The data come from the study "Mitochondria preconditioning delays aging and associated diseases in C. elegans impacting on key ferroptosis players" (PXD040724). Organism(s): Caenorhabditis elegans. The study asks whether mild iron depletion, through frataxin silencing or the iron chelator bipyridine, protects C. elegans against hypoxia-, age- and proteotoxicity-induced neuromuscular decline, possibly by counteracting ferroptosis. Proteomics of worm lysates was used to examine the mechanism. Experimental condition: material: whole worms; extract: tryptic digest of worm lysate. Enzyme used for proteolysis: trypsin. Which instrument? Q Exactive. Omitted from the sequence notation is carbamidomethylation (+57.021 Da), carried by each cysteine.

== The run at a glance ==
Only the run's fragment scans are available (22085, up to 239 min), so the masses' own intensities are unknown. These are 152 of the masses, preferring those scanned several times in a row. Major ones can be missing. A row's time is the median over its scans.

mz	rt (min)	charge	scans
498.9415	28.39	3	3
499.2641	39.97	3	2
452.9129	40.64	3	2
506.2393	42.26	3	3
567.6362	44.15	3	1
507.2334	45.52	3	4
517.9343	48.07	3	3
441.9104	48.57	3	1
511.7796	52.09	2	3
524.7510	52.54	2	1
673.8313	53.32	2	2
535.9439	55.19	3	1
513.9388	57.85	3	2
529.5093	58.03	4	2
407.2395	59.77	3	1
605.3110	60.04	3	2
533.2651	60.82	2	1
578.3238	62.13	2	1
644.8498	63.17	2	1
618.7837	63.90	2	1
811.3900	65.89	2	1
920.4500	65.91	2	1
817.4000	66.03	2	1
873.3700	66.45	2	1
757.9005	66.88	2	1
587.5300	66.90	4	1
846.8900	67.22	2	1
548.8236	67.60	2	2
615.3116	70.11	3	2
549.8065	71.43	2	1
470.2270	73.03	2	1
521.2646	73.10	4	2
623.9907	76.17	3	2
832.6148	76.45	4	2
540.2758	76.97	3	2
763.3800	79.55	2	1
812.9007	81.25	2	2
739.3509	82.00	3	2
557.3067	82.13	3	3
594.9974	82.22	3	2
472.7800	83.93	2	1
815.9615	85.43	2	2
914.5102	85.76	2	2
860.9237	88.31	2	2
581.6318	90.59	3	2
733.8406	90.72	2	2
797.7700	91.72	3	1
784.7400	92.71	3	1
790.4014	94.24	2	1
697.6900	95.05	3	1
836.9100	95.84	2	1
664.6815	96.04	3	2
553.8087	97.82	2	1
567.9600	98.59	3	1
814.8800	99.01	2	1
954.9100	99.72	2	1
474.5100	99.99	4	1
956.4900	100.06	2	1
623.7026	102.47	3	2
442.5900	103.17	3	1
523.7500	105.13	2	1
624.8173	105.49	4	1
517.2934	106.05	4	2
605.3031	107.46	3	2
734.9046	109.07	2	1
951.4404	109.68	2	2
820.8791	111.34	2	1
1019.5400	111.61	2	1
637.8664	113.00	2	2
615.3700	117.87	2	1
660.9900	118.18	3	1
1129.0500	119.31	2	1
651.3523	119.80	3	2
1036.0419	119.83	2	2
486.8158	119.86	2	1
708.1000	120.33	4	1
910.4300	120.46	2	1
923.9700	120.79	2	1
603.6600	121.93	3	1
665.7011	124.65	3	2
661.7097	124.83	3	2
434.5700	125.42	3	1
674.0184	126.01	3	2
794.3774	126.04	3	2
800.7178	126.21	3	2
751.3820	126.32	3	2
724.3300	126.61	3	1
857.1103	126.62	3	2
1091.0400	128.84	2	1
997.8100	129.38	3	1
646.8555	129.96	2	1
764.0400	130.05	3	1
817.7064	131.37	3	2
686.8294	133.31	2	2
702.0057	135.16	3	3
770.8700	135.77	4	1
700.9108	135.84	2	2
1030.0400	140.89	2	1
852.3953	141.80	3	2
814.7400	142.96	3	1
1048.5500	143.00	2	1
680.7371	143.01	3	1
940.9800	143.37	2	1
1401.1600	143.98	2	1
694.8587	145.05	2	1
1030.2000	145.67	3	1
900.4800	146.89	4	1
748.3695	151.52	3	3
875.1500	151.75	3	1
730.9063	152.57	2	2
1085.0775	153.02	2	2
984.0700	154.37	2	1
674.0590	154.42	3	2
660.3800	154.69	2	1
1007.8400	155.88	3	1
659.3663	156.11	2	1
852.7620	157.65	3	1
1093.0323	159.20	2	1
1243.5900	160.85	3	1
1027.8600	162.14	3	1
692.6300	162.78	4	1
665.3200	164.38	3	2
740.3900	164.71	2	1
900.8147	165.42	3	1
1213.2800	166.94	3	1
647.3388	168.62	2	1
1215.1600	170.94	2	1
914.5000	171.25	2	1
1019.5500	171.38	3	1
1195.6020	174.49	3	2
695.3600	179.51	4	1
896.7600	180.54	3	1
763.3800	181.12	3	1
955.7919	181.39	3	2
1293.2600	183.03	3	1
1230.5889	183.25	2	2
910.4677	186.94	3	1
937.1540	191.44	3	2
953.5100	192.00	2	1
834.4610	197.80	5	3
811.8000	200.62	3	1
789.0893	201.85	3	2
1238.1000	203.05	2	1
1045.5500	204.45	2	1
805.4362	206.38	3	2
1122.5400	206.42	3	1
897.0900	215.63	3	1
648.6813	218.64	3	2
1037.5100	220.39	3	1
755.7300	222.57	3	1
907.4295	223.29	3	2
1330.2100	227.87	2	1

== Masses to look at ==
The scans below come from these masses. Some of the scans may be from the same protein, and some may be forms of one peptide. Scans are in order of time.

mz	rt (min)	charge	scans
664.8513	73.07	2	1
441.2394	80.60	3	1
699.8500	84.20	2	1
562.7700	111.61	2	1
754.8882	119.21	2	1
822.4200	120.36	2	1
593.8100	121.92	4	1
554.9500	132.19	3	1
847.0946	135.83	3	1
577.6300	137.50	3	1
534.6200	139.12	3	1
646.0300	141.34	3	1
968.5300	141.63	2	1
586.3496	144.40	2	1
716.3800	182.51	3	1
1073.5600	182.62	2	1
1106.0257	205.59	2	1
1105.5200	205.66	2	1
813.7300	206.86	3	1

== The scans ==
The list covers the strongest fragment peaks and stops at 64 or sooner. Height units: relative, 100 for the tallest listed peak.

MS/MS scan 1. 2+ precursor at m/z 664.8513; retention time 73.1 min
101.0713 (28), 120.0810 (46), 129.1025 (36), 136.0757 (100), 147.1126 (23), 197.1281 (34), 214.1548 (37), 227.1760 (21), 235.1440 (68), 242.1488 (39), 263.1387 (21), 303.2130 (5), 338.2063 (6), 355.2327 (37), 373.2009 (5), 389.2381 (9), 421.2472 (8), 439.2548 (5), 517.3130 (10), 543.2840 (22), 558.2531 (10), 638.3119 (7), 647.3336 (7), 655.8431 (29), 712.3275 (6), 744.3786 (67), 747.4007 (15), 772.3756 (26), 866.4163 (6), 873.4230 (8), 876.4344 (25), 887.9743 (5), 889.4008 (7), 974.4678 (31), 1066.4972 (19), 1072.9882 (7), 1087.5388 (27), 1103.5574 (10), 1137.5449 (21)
Assignments:
m/z 744.38: y6+
m/z 242.15: b2+
m/z 214.15: a2+
m/z 355.23: b3+
m/z 129.10: y1-H2O+
m/z 974.47: y8+
m/z 655.84: prec-H2O++
m/z 101.07: a1+
m/z 1087.54: y9+
m/z 147.11: y1+
m/z 389.24: y3+
m/z 873.42: y7+
m/z 647.33: y5+
m/z 338.21: b3-NH3+
m/z 439.25: b4-NH3+
Top candidate: QLLTEPEEIEK
Confidence: 0.99
Next best: none found
From: Putative UDP-glucuronosyltransferase ugt-46 (ugt-46, Q10941)

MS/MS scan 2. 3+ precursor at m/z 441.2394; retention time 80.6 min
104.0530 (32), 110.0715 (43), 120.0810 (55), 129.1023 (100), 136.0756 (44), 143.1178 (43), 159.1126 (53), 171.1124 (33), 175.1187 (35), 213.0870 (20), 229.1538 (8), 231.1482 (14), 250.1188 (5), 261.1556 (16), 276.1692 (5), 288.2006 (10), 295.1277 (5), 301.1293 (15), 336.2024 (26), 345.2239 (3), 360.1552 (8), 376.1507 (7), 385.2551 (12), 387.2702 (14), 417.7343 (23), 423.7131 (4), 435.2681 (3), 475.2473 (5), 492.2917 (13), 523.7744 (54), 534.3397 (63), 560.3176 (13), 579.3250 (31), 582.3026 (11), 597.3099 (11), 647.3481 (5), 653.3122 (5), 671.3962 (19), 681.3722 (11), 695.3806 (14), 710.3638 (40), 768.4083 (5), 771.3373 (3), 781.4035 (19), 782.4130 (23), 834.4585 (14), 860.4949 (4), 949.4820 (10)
Assignments:
m/z 534.34: y4+
m/z 120.08: F immonium
m/z 523.77: y8++
m/z 136.08: Y immonium
m/z 110.07: H immonium
m/z 175.12: y1+
m/z 336.20: y5++
m/z 417.73: y6++
m/z 213.09: internal-PD
m/z 671.40: y5+
m/z 301.13: internal-YH
m/z 387.27: y3+
m/z 834.46: y6+
m/z 597.31: y9++
m/z 949.48: y7+
m/z 288.20: y2+
m/z 360.16: internal-FPD
m/z 376.15: internal-PDY
m/z 475.25: y7++
m/z 276.17: b2+
m/z 345.22: a3+
m/z 771.34: b6-NH3+
Top candidate: KFPDYHFVIR
Confidence: 0.99
Next best: none found
From: Putative UDP-glucuronosyltransferase ugt-46 (ugt-46, Q10941)

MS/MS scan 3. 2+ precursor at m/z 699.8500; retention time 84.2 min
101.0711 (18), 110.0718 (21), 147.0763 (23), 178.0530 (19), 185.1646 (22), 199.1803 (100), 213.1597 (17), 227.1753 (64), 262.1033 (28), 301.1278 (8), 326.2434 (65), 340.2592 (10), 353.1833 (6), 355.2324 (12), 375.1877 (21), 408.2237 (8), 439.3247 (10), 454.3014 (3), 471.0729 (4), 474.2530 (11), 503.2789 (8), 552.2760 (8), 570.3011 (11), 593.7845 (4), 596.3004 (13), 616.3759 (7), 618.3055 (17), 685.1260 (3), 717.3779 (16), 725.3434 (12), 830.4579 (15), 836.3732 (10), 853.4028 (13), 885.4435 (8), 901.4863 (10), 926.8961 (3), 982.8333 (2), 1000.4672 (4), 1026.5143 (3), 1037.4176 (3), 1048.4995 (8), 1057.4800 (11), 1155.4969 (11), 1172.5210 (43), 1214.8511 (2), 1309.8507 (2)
Assignments:
m/z 199.18: a2+
m/z 227.18: b2+
m/z 1172.52: y10+
m/z 101.07: Q immonium
m/z 853.40: y7+
m/z 596.30: y5+
m/z 725.34: y6+
m/z 1155.50: y10-NH3+
m/z 1057.48: y9+
m/z 836.37: y7-NH3+
m/z 408.22: y3+
m/z 1000.47: y8+
Top candidate: IIDGFQESTNFK
Confidence: 0.99
Next best: none found
From: Putative UDP-glucuronosyltransferase ugt-46 (ugt-46, Q10941)

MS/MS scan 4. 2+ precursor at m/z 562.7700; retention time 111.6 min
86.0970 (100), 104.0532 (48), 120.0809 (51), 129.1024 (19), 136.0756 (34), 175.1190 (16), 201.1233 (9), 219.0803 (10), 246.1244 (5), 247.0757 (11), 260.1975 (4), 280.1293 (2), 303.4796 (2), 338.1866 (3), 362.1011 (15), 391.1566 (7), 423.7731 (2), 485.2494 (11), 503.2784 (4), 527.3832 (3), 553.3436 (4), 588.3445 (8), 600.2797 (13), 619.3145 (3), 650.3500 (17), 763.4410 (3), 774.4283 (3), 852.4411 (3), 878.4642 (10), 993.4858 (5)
Assignments:
m/z 86.10: L/I immonium
m/z 120.08: F immonium
m/z 104.05: M immonium
m/z 129.10: y1-H2O+
m/z 650.35: y5+
m/z 362.10: b3+
m/z 247.08: b2+
m/z 878.46: y7+
m/z 219.08: a2+
m/z 993.49: y8+
m/z 503.28: y4+
m/z 260.20: y2+
m/z 763.44: y6+
Top candidate: MDDIFNELK
Confidence: 0.99
Next best: none found
From: Putative UDP-glucuronosyltransferase ugt-46 (ugt-46, Q10941)

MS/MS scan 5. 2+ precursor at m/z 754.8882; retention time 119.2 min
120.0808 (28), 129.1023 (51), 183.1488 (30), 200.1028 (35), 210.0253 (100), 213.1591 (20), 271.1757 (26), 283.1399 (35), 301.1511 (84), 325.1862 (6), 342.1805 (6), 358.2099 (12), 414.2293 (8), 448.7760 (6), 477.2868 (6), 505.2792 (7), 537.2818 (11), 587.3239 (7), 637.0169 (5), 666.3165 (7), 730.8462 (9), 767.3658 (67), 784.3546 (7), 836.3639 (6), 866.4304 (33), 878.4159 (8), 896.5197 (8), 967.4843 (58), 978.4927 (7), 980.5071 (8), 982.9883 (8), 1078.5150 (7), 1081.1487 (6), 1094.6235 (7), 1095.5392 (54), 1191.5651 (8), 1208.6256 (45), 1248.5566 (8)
Assignments:
m/z 301.15: b3+
m/z 767.37: y6+
m/z 967.48: y8+
m/z 1095.54: y9+
m/z 1208.63: y10+
m/z 283.14: b3-H2O+
m/z 866.43: y7+
m/z 120.08: F immonium
m/z 213.16: internal-VL
m/z 537.28: y4+
m/z 414.23: b4+
m/z 1078.52: y9-NH3+
m/z 666.32: y5+
Top candidate: NSVLQTVTETFNR
Confidence: 0.99
Next best: none found
From: Histidine--tRNA ligase (hars-1, P34183)

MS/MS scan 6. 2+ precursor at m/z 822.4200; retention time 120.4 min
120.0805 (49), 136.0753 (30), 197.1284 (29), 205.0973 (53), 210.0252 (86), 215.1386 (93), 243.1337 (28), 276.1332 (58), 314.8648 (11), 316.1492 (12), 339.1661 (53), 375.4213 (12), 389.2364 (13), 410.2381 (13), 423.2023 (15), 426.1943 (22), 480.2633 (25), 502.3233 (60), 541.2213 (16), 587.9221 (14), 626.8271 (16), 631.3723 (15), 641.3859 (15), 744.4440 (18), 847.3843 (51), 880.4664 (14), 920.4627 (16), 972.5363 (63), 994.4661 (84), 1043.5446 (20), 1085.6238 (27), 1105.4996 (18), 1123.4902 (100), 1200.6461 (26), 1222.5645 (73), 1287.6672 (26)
Assignments:
m/z 215.14: a2+
m/z 972.54: y8+
m/z 502.32: y4+
m/z 339.17: b3-H2O+
m/z 243.13: b2+
m/z 1085.62: y9+
m/z 1200.65: y10+
m/z 1287.67: y11+
m/z 426.19: b4-H2O+
m/z 744.44: y6+
m/z 541.22: b5-H2O+
m/z 631.37: y5+
m/z 389.24: y3+
m/z 316.15: internal-SDL
Top candidate: ELNSDLNNLELLEK
Confidence: 0.90
Next best: none found
From: Histidine--tRNA ligase (hars-1, P34183)
Likely interfering peptide: GFAFVEFSEEAGAQR [z=2] - b2+ 205.10, b3+ 276.13, b4+ 423.20, y8+ 847.38, y11+ 1222.56

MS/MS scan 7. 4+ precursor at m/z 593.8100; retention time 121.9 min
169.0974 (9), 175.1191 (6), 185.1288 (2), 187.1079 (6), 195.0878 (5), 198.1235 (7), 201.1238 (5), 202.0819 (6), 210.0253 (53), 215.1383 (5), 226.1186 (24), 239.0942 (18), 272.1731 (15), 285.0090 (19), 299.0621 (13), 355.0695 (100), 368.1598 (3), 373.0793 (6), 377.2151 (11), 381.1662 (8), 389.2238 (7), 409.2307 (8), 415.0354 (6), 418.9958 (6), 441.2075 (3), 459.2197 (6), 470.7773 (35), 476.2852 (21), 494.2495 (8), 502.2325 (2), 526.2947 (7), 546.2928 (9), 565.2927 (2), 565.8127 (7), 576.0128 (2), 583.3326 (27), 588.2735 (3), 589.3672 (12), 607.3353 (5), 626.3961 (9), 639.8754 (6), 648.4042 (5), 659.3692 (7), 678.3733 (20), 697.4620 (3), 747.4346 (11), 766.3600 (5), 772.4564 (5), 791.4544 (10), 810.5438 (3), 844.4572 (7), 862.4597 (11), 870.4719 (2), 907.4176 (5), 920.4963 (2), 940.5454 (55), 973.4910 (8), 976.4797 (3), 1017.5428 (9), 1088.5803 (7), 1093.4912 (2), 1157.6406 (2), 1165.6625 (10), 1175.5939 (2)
Assignments:
m/z 940.55: y8+
m/z 470.78: y8++
m/z 583.33: y10++
m/z 272.17: y2+
m/z 1165.66: y10+
m/z 546.29: y4+
m/z 169.10: b2-H2O+
m/z 409.23: y3+
m/z 973.49: b18-NH3++
m/z 389.22: y10+++
m/z 526.29: y9-NH3++
m/z 659.37: y5+
m/z 639.88: y11++
m/z 459.22: b5+
m/z 175.12: y1+
m/z 187.11: b2+
m/z 772.46: y6+
m/z 907.42: b9+
m/z 441.21: b5-H2O+
m/z 588.27: b6-H2O+
m/z 1093.49: b10+
m/z 502.23: internal-SDWL
Top candidate: SVSNAFVSDWLPQPAILHHPR picked at isotope +1
Confidence: 0.99
Next best: none found
From: Putative UDP-glucuronosyltransferase ugt-46 (ugt-46, Q10941)

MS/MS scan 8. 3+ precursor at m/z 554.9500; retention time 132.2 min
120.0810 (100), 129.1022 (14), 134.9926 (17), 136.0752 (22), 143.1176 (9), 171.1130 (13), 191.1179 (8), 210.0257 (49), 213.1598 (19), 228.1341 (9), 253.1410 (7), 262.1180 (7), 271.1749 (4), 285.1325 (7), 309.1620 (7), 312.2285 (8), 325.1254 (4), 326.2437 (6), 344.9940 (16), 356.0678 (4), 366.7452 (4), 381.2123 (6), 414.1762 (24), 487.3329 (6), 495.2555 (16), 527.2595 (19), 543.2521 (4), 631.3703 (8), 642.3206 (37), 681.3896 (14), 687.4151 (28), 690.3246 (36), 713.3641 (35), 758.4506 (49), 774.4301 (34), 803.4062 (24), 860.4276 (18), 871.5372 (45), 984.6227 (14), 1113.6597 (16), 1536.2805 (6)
Assignments:
m/z 120.08: F immonium
m/z 642.32: y5+
m/z 690.32: b5+
m/z 713.36: y6+
m/z 803.41: b6+
m/z 414.18: b3+
m/z 136.08: Y immonium
m/z 527.26: b4+
m/z 860.43: y7+
m/z 495.26: y4+
m/z 129.10: y1-H2O+
m/z 262.12: internal-FN
m/z 285.13: b2+
m/z 381.21: y3+
m/z 543.25: internal-HELY
Top candidate: FHELYLFAFNYAK
Confidence: 0.99
Next best: none found
From: Defective in cullin neddylation protein 1 (dcn-1, Q9U3C8)

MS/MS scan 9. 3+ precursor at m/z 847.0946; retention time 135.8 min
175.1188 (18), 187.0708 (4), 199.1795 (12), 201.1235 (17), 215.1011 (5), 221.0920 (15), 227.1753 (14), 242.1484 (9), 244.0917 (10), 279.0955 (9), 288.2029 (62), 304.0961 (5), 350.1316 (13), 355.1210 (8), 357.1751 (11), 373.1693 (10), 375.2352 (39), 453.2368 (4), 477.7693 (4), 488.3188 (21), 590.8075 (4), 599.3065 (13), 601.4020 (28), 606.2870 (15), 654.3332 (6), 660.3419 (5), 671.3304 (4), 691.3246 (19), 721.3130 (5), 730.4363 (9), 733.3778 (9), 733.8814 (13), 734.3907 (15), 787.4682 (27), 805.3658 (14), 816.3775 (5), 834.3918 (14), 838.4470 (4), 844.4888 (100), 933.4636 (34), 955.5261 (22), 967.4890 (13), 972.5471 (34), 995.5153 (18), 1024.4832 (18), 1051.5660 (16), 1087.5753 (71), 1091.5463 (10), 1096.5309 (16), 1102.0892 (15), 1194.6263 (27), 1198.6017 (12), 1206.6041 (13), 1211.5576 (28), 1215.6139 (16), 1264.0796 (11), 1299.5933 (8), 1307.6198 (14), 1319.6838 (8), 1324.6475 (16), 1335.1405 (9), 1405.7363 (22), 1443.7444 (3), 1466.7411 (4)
Assignments:
m/z 844.49: y8+
m/z 1087.58: y10+
m/z 288.20: y2+
m/z 375.24: y3+
m/z 972.55: y9+
m/z 933.46: b9+
m/z 1211.56: b11+
m/z 601.40: y5+
m/z 787.47: y7+
m/z 955.53: y9-NH3+
m/z 488.32: y4+
m/z 175.12: y1+
m/z 201.12: internal-LS
m/z 1096.53: b10+
m/z 1324.65: b12+
m/z 606.29: b11++
m/z 221.09: b2+
m/z 227.18: internal-LL
m/z 834.39: b8+
m/z 1307.62: b12-NH3+
m/z 350.13: b3+
m/z 1198.60: y11-NH3+
m/z 199.18: internal-LL-CO
m/z 357.18: internal-DLQ
m/z 244.09: internal-QD
m/z 242.15: internal-LQ
m/z 279.10: internal-YD
m/z 721.31: b7+
m/z 477.77: y9-H2O++
m/z 187.07: internal-GE
m/z 1443.74: y13+
Top candidate: YGEEGGKLVYDLQDQGGELLSLR
Confidence: 0.99
Next best: none found
From: Histidine--tRNA ligase (hars-1, P34183)

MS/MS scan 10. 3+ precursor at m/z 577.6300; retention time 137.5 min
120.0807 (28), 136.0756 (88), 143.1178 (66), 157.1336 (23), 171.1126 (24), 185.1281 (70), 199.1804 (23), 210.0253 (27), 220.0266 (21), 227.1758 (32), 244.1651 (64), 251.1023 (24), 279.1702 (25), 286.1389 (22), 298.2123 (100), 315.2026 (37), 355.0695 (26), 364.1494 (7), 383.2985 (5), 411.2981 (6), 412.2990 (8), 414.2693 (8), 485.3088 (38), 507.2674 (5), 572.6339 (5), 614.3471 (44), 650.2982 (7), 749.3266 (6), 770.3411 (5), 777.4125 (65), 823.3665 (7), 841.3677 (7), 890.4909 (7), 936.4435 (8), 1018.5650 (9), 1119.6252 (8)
Assignments:
m/z 136.08: Y immonium
m/z 185.13: internal-AI
m/z 143.12: a2+
m/z 777.41: y7+
m/z 244.17: y2+
m/z 614.35: y6+
m/z 485.31: y5+
m/z 315.20: y3+
m/z 171.11: b2+
m/z 157.13: internal-AI-CO
m/z 286.14: b3+
m/z 1018.57: y10+
m/z 414.27: y4+
m/z 936.44: b9-H2O+
m/z 364.15: internal-YEA
m/z 841.37: b8+
m/z 890.49: y8+
m/z 823.37: b8-H2O+
m/z 770.34: b7+
Top candidate: GLDYYTGAIYEAVAPK
Confidence: 0.90
Next best: none found
From: Histidine--tRNA ligase (hars-1, P34183)

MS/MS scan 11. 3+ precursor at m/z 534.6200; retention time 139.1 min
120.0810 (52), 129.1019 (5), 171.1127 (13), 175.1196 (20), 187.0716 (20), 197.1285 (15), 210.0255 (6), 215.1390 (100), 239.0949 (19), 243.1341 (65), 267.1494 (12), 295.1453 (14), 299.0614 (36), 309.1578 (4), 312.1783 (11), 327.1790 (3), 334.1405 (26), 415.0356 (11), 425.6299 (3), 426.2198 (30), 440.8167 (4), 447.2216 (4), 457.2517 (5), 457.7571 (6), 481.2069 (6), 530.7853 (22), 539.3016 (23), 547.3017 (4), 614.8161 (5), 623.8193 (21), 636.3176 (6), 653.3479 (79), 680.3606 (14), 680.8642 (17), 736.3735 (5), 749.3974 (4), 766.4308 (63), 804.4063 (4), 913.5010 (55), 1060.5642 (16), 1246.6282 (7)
Assignments:
m/z 215.14: a2+
m/z 653.35: y5+
m/z 243.13: b2+
m/z 766.43: y6+
m/z 913.50: y7+
m/z 120.08: F immonium
m/z 426.22: y3+
m/z 334.14: internal-GEF
m/z 539.30: y4+
m/z 530.79: y8++
m/z 623.82: y10++
m/z 175.12: y1+
m/z 187.07: internal-GE
m/z 680.86: y11++ isotope
m/z 1060.56: y8+
m/z 680.36: y11++
m/z 295.15: internal-FF
m/z 171.11: internal-IG
m/z 267.15: internal-FF-CO
m/z 312.18: y2+
m/z 1246.63: y10+
m/z 636.32: y5-NH3+
m/z 481.21: internal-GEFF
m/z 457.76: y7++ isotope
m/z 457.25: y7++
m/z 736.37: y12-NH3++
m/z 614.82: y10-H2O++
m/z 447.22: internal-IGEF
m/z 749.40: y6-NH3+
m/z 327.18: y5++
Top candidate: LEIGEFFINLNHR
Confidence: 0.99
Next best: none found
From: Histidine--tRNA ligase (hars-1, P34183)

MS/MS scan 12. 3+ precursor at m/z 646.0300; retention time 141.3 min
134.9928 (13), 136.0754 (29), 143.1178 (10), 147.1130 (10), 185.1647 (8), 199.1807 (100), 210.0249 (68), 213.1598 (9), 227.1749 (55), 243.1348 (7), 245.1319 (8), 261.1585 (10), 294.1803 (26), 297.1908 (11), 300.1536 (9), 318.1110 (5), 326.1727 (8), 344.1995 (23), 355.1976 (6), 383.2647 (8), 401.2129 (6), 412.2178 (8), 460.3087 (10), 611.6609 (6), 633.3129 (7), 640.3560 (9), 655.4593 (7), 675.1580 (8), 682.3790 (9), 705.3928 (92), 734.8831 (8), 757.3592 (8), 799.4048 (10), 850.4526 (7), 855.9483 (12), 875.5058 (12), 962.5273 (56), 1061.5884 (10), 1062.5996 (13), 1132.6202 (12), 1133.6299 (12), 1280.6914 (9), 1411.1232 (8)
Assignments:
m/z 199.18: a2+
m/z 705.39: y6+
m/z 962.53: y9+
m/z 227.17: b2+
m/z 294.18: y2+
m/z 344.20: y6-H2O++
m/z 1062.60: b10+ isotope
m/z 1133.63: y11+ isotope
m/z 1132.62: y11+
m/z 875.51: y8+
m/z 297.19: internal-PAK
m/z 1061.59: b10+
m/z 147.11: y1+
m/z 640.36: y12++
m/z 300.15: internal-LEG
m/z 412.22: internal-PAKD
m/z 243.13: internal-LE
m/z 355.20: internal-SGIP
m/z 318.11: internal-EGM
Top candidate: LILEGMFAVSGIPAKDFK
Confidence: 0.90
Next best: none found
From: Histidine--tRNA ligase (hars-1, P34183)

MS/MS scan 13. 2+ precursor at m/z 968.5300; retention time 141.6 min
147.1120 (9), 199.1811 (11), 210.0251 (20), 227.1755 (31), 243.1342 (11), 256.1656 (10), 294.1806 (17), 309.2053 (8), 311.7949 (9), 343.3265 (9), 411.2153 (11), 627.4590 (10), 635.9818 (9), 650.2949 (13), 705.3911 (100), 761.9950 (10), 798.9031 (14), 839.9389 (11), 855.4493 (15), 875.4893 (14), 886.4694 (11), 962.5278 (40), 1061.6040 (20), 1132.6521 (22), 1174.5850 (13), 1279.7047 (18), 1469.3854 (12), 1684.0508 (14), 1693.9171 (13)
Same neutral mass as scan 12, at another charge and at about the same time. The peaks in common include scan 12's b2+, y1+, y2+, y6+, y8+ and y9+.
Assignments:
m/z 705.39: y6+
m/z 962.53: y9+
m/z 227.18: b2+
m/z 1132.65: y11+
m/z 1061.60: y10+
m/z 1279.70: y12+
m/z 294.18: y2+
m/z 855.45: y16++
m/z 875.49: y8+
m/z 798.90: y15++
m/z 243.13: internal-LE
m/z 199.18: a2+
m/z 886.47: b17-H2O++
m/z 147.11: y1+
Top candidate: LILEGMFAVSGIPAKDFK
Confidence: 0.99
Next best: none found
From: Histidine--tRNA ligase (hars-1, P34183)

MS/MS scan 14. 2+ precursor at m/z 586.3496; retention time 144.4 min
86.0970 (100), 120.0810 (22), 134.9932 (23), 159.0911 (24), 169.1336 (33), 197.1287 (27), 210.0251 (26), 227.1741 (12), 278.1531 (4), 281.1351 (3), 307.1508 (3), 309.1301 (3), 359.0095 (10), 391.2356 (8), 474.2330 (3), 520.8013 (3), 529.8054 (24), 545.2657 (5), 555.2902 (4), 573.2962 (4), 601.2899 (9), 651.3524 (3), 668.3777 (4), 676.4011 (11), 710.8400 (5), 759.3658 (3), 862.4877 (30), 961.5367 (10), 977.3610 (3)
Assignments:
m/z 86.10: L/I immonium
m/z 169.13: internal-PV-CO
m/z 862.49: y7+
m/z 197.13: internal-PV
m/z 529.81: y9++
m/z 159.09: W immonium
m/z 227.17: internal-IL
m/z 676.40: y6+
m/z 961.54: y8+
m/z 391.24: y3+
m/z 668.38: b6+
m/z 278.15: y2+
m/z 555.29: internal-PVWTA
m/z 520.80: y9-H2O++
Top candidate: IPVWTAILMK
Confidence: 0.99
Next best: none found
From: Probable DNA replication complex GINS protein PSF2 (psf-2, O62193)

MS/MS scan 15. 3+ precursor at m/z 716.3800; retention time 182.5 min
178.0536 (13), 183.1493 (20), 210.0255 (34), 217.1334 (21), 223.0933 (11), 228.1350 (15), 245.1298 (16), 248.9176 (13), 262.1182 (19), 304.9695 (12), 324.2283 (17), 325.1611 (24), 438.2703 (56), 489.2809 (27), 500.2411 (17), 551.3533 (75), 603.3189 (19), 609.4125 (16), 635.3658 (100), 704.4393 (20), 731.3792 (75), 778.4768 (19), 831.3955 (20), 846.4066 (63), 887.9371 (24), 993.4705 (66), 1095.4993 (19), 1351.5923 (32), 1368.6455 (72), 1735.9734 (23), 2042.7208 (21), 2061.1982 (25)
Assignments:
m/z 551.35: b6+
m/z 731.38: y6+
m/z 1368.65: y11+
m/z 993.47: y8+
m/z 846.41: y7+
m/z 438.27: b5+
m/z 1351.59: y11-NH3+
m/z 489.28: y4+
m/z 217.13: internal-PF-CO
m/z 778.48: b8+
m/z 603.32: y5+
m/z 324.23: internal-PLI
m/z 245.13: internal-PF
m/z 228.14: b3+
Top candidate: AGVPLINIPFMFDQNLNSR picked at isotope +1
Confidence: 0.99
Next best: none found
From: Putative UDP-glucuronosyltransferase ugt-46 (ugt-46, Q10941)

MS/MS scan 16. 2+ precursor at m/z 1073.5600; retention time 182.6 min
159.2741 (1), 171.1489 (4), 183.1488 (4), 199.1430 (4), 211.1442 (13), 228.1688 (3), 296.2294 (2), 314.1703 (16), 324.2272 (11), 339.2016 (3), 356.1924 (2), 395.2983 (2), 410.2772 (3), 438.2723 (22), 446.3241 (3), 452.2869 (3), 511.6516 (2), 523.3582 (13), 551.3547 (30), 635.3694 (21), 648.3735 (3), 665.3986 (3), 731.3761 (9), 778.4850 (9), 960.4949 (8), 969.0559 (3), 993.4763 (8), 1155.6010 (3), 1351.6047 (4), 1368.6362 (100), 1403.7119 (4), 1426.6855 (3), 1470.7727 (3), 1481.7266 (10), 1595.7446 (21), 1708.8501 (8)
Assignments:
m/z 1368.64: y11+
m/z 551.35: b6+
m/z 438.27: b5+
m/z 523.36: a6+
m/z 211.14: internal-PL
m/z 324.23: internal-PLI
m/z 1481.73: y12+
m/z 778.49: b8+
m/z 731.38: y6+
m/z 1708.85: y14+
m/z 993.48: y8+
m/z 183.15: internal-PL-CO
m/z 1351.60: y11-NH3+
m/z 648.37: b7-NH3+
m/z 410.28: a5+
m/z 665.40: b7+
m/z 356.19: internal-QNL
Top candidate: AGVPLINIPFMFDQNLNSR
Confidence: 0.90
Next best: none found
From: Putative UDP-glucuronosyltransferase ugt-46 (ugt-46, Q10941)

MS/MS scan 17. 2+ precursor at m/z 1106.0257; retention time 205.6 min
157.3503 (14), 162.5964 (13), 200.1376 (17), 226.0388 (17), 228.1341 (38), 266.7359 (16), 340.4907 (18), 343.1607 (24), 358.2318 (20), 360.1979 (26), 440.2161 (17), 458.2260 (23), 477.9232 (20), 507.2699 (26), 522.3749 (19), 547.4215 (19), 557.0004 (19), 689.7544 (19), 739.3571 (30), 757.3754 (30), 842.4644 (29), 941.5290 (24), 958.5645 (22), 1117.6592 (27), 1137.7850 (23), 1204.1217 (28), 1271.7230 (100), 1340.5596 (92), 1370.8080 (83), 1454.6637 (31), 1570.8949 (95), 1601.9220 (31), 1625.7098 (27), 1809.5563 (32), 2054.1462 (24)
Assignments:
m/z 228.13: b2+
m/z 739.36: b7-H2O+
m/z 757.38: b7+
m/z 360.20: y3+
m/z 507.27: y4+
m/z 343.16: b3+
m/z 200.14: a2+
Top candidate: NLDLETAICCWDVLFGQR picked at isotope +1
Confidence: 0.85
Next best: anything else (0.15)
From: Defective in cullin neddylation protein 1 (dcn-1, Q9U3C8)

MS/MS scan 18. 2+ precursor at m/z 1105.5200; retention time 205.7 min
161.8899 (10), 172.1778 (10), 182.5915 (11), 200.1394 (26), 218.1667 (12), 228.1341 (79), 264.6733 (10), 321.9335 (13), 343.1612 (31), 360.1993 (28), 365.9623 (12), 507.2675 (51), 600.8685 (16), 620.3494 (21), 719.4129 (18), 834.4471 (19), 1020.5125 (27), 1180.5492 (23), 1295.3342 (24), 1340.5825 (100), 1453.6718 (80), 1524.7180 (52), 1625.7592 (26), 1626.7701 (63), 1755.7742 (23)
Assignments:
m/z 1340.58: y10+
m/z 1453.67: y11+
m/z 228.13: b2+
m/z 1524.72: y12+
m/z 507.27: y4+
m/z 343.16: b3+
m/z 360.20: y3+
m/z 200.14: a2+
m/z 1625.76: y13+
m/z 1180.55: y9+
m/z 620.35: y5+
m/z 834.45: y7+
m/z 719.41: y6+
Top candidate: NLDLETAICCWDVLFGQR
Confidence: 0.99
Next best: none found
From: Defective in cullin neddylation protein 1 (dcn-1, Q9U3C8)

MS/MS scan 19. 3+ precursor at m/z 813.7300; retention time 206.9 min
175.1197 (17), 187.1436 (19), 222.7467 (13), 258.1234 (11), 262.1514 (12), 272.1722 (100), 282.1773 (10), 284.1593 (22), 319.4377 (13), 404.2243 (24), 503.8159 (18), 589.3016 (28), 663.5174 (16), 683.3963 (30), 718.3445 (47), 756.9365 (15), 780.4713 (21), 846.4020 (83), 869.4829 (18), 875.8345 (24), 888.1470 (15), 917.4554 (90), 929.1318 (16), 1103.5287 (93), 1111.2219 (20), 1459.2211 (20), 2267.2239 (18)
Assignments:
m/z 1103.53: y10+
m/z 917.46: y9+
m/z 846.40: y8+
m/z 718.34: y7+
m/z 589.30: y6+
m/z 404.22: y4+
m/z 284.16: b3-H2O+
m/z 175.12: y1+
m/z 262.15: y2+
m/z 258.12: internal-WA
Top candidate: STIMTQWIDFLWAQENAAASR
Confidence: 0.90
Next best: none found
From: Defective in cullin neddylation protein 1 (dcn-1, Q9U3C8)

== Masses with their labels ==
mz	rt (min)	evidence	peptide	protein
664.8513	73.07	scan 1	QLLTEPEEIEK	ugt-46
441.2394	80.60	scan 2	KFPDYHFVIR	ugt-46
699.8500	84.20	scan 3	IIDGFQESTNFK	ugt-46
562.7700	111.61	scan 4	MDDIFNELK	ugt-46
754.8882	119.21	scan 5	NSVLQTVTETFNR	hars-1
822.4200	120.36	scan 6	ELNSDLNNLELLEK	hars-1
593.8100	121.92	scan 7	SVSNAFVSDWLPQPAILHHPR picked at isotope +1	ugt-46
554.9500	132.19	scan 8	FHELYLFAFNYAK	dcn-1
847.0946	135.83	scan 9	YGEEGGKLVYDLQDQGGELLSLR	hars-1
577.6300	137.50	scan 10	GLDYYTGAIYEAVAPK	hars-1
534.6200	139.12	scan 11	LEIGEFFINLNHR	hars-1
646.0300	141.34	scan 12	LILEGMFAVSGIPAKDFK	hars-1
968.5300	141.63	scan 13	LILEGMFAVSGIPAKDFK	hars-1
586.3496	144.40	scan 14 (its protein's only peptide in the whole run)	IPVWTAILMK	psf-2 (rests on one peptide)
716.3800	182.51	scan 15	AGVPLINIPFMFDQNLNSR picked at isotope +1	ugt-46
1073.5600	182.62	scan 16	AGVPLINIPFMFDQNLNSR	ugt-46
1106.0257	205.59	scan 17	NLDLETAICCWDVLFGQR picked at isotope +1	dcn-1
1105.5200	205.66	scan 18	NLDLETAICCWDVLFGQR	dcn-1
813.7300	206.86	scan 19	STIMTQWIDFLWAQENAAASR	dcn-1

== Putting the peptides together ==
- Scans 1, 2, 3, 4, 7, 15 and 16: 6 peptides of Putative UDP-glucuronosyltransferase ugt-46 (ugt-46, Q10941). These scans cover residues 73-84, 124-132, 322-331, 345-365, 384-402 and 417-427 of its 531 residues.
- Scans 5, 6, 9, 10, 11, 12 and 13: 6 peptides of Histidine--tRNA ligase (hars-1, P34183). These scans cover residues 80-92, 113-135, 209-239, 282-295 and 339-354 of its 521 residues.
- Scans 8, 17, 18 and 19: 3 peptides of Defective in cullin neddylation protein 1 (dcn-1, Q9U3C8). These scans cover residues 158-170 and 176-214 of its 295 residues.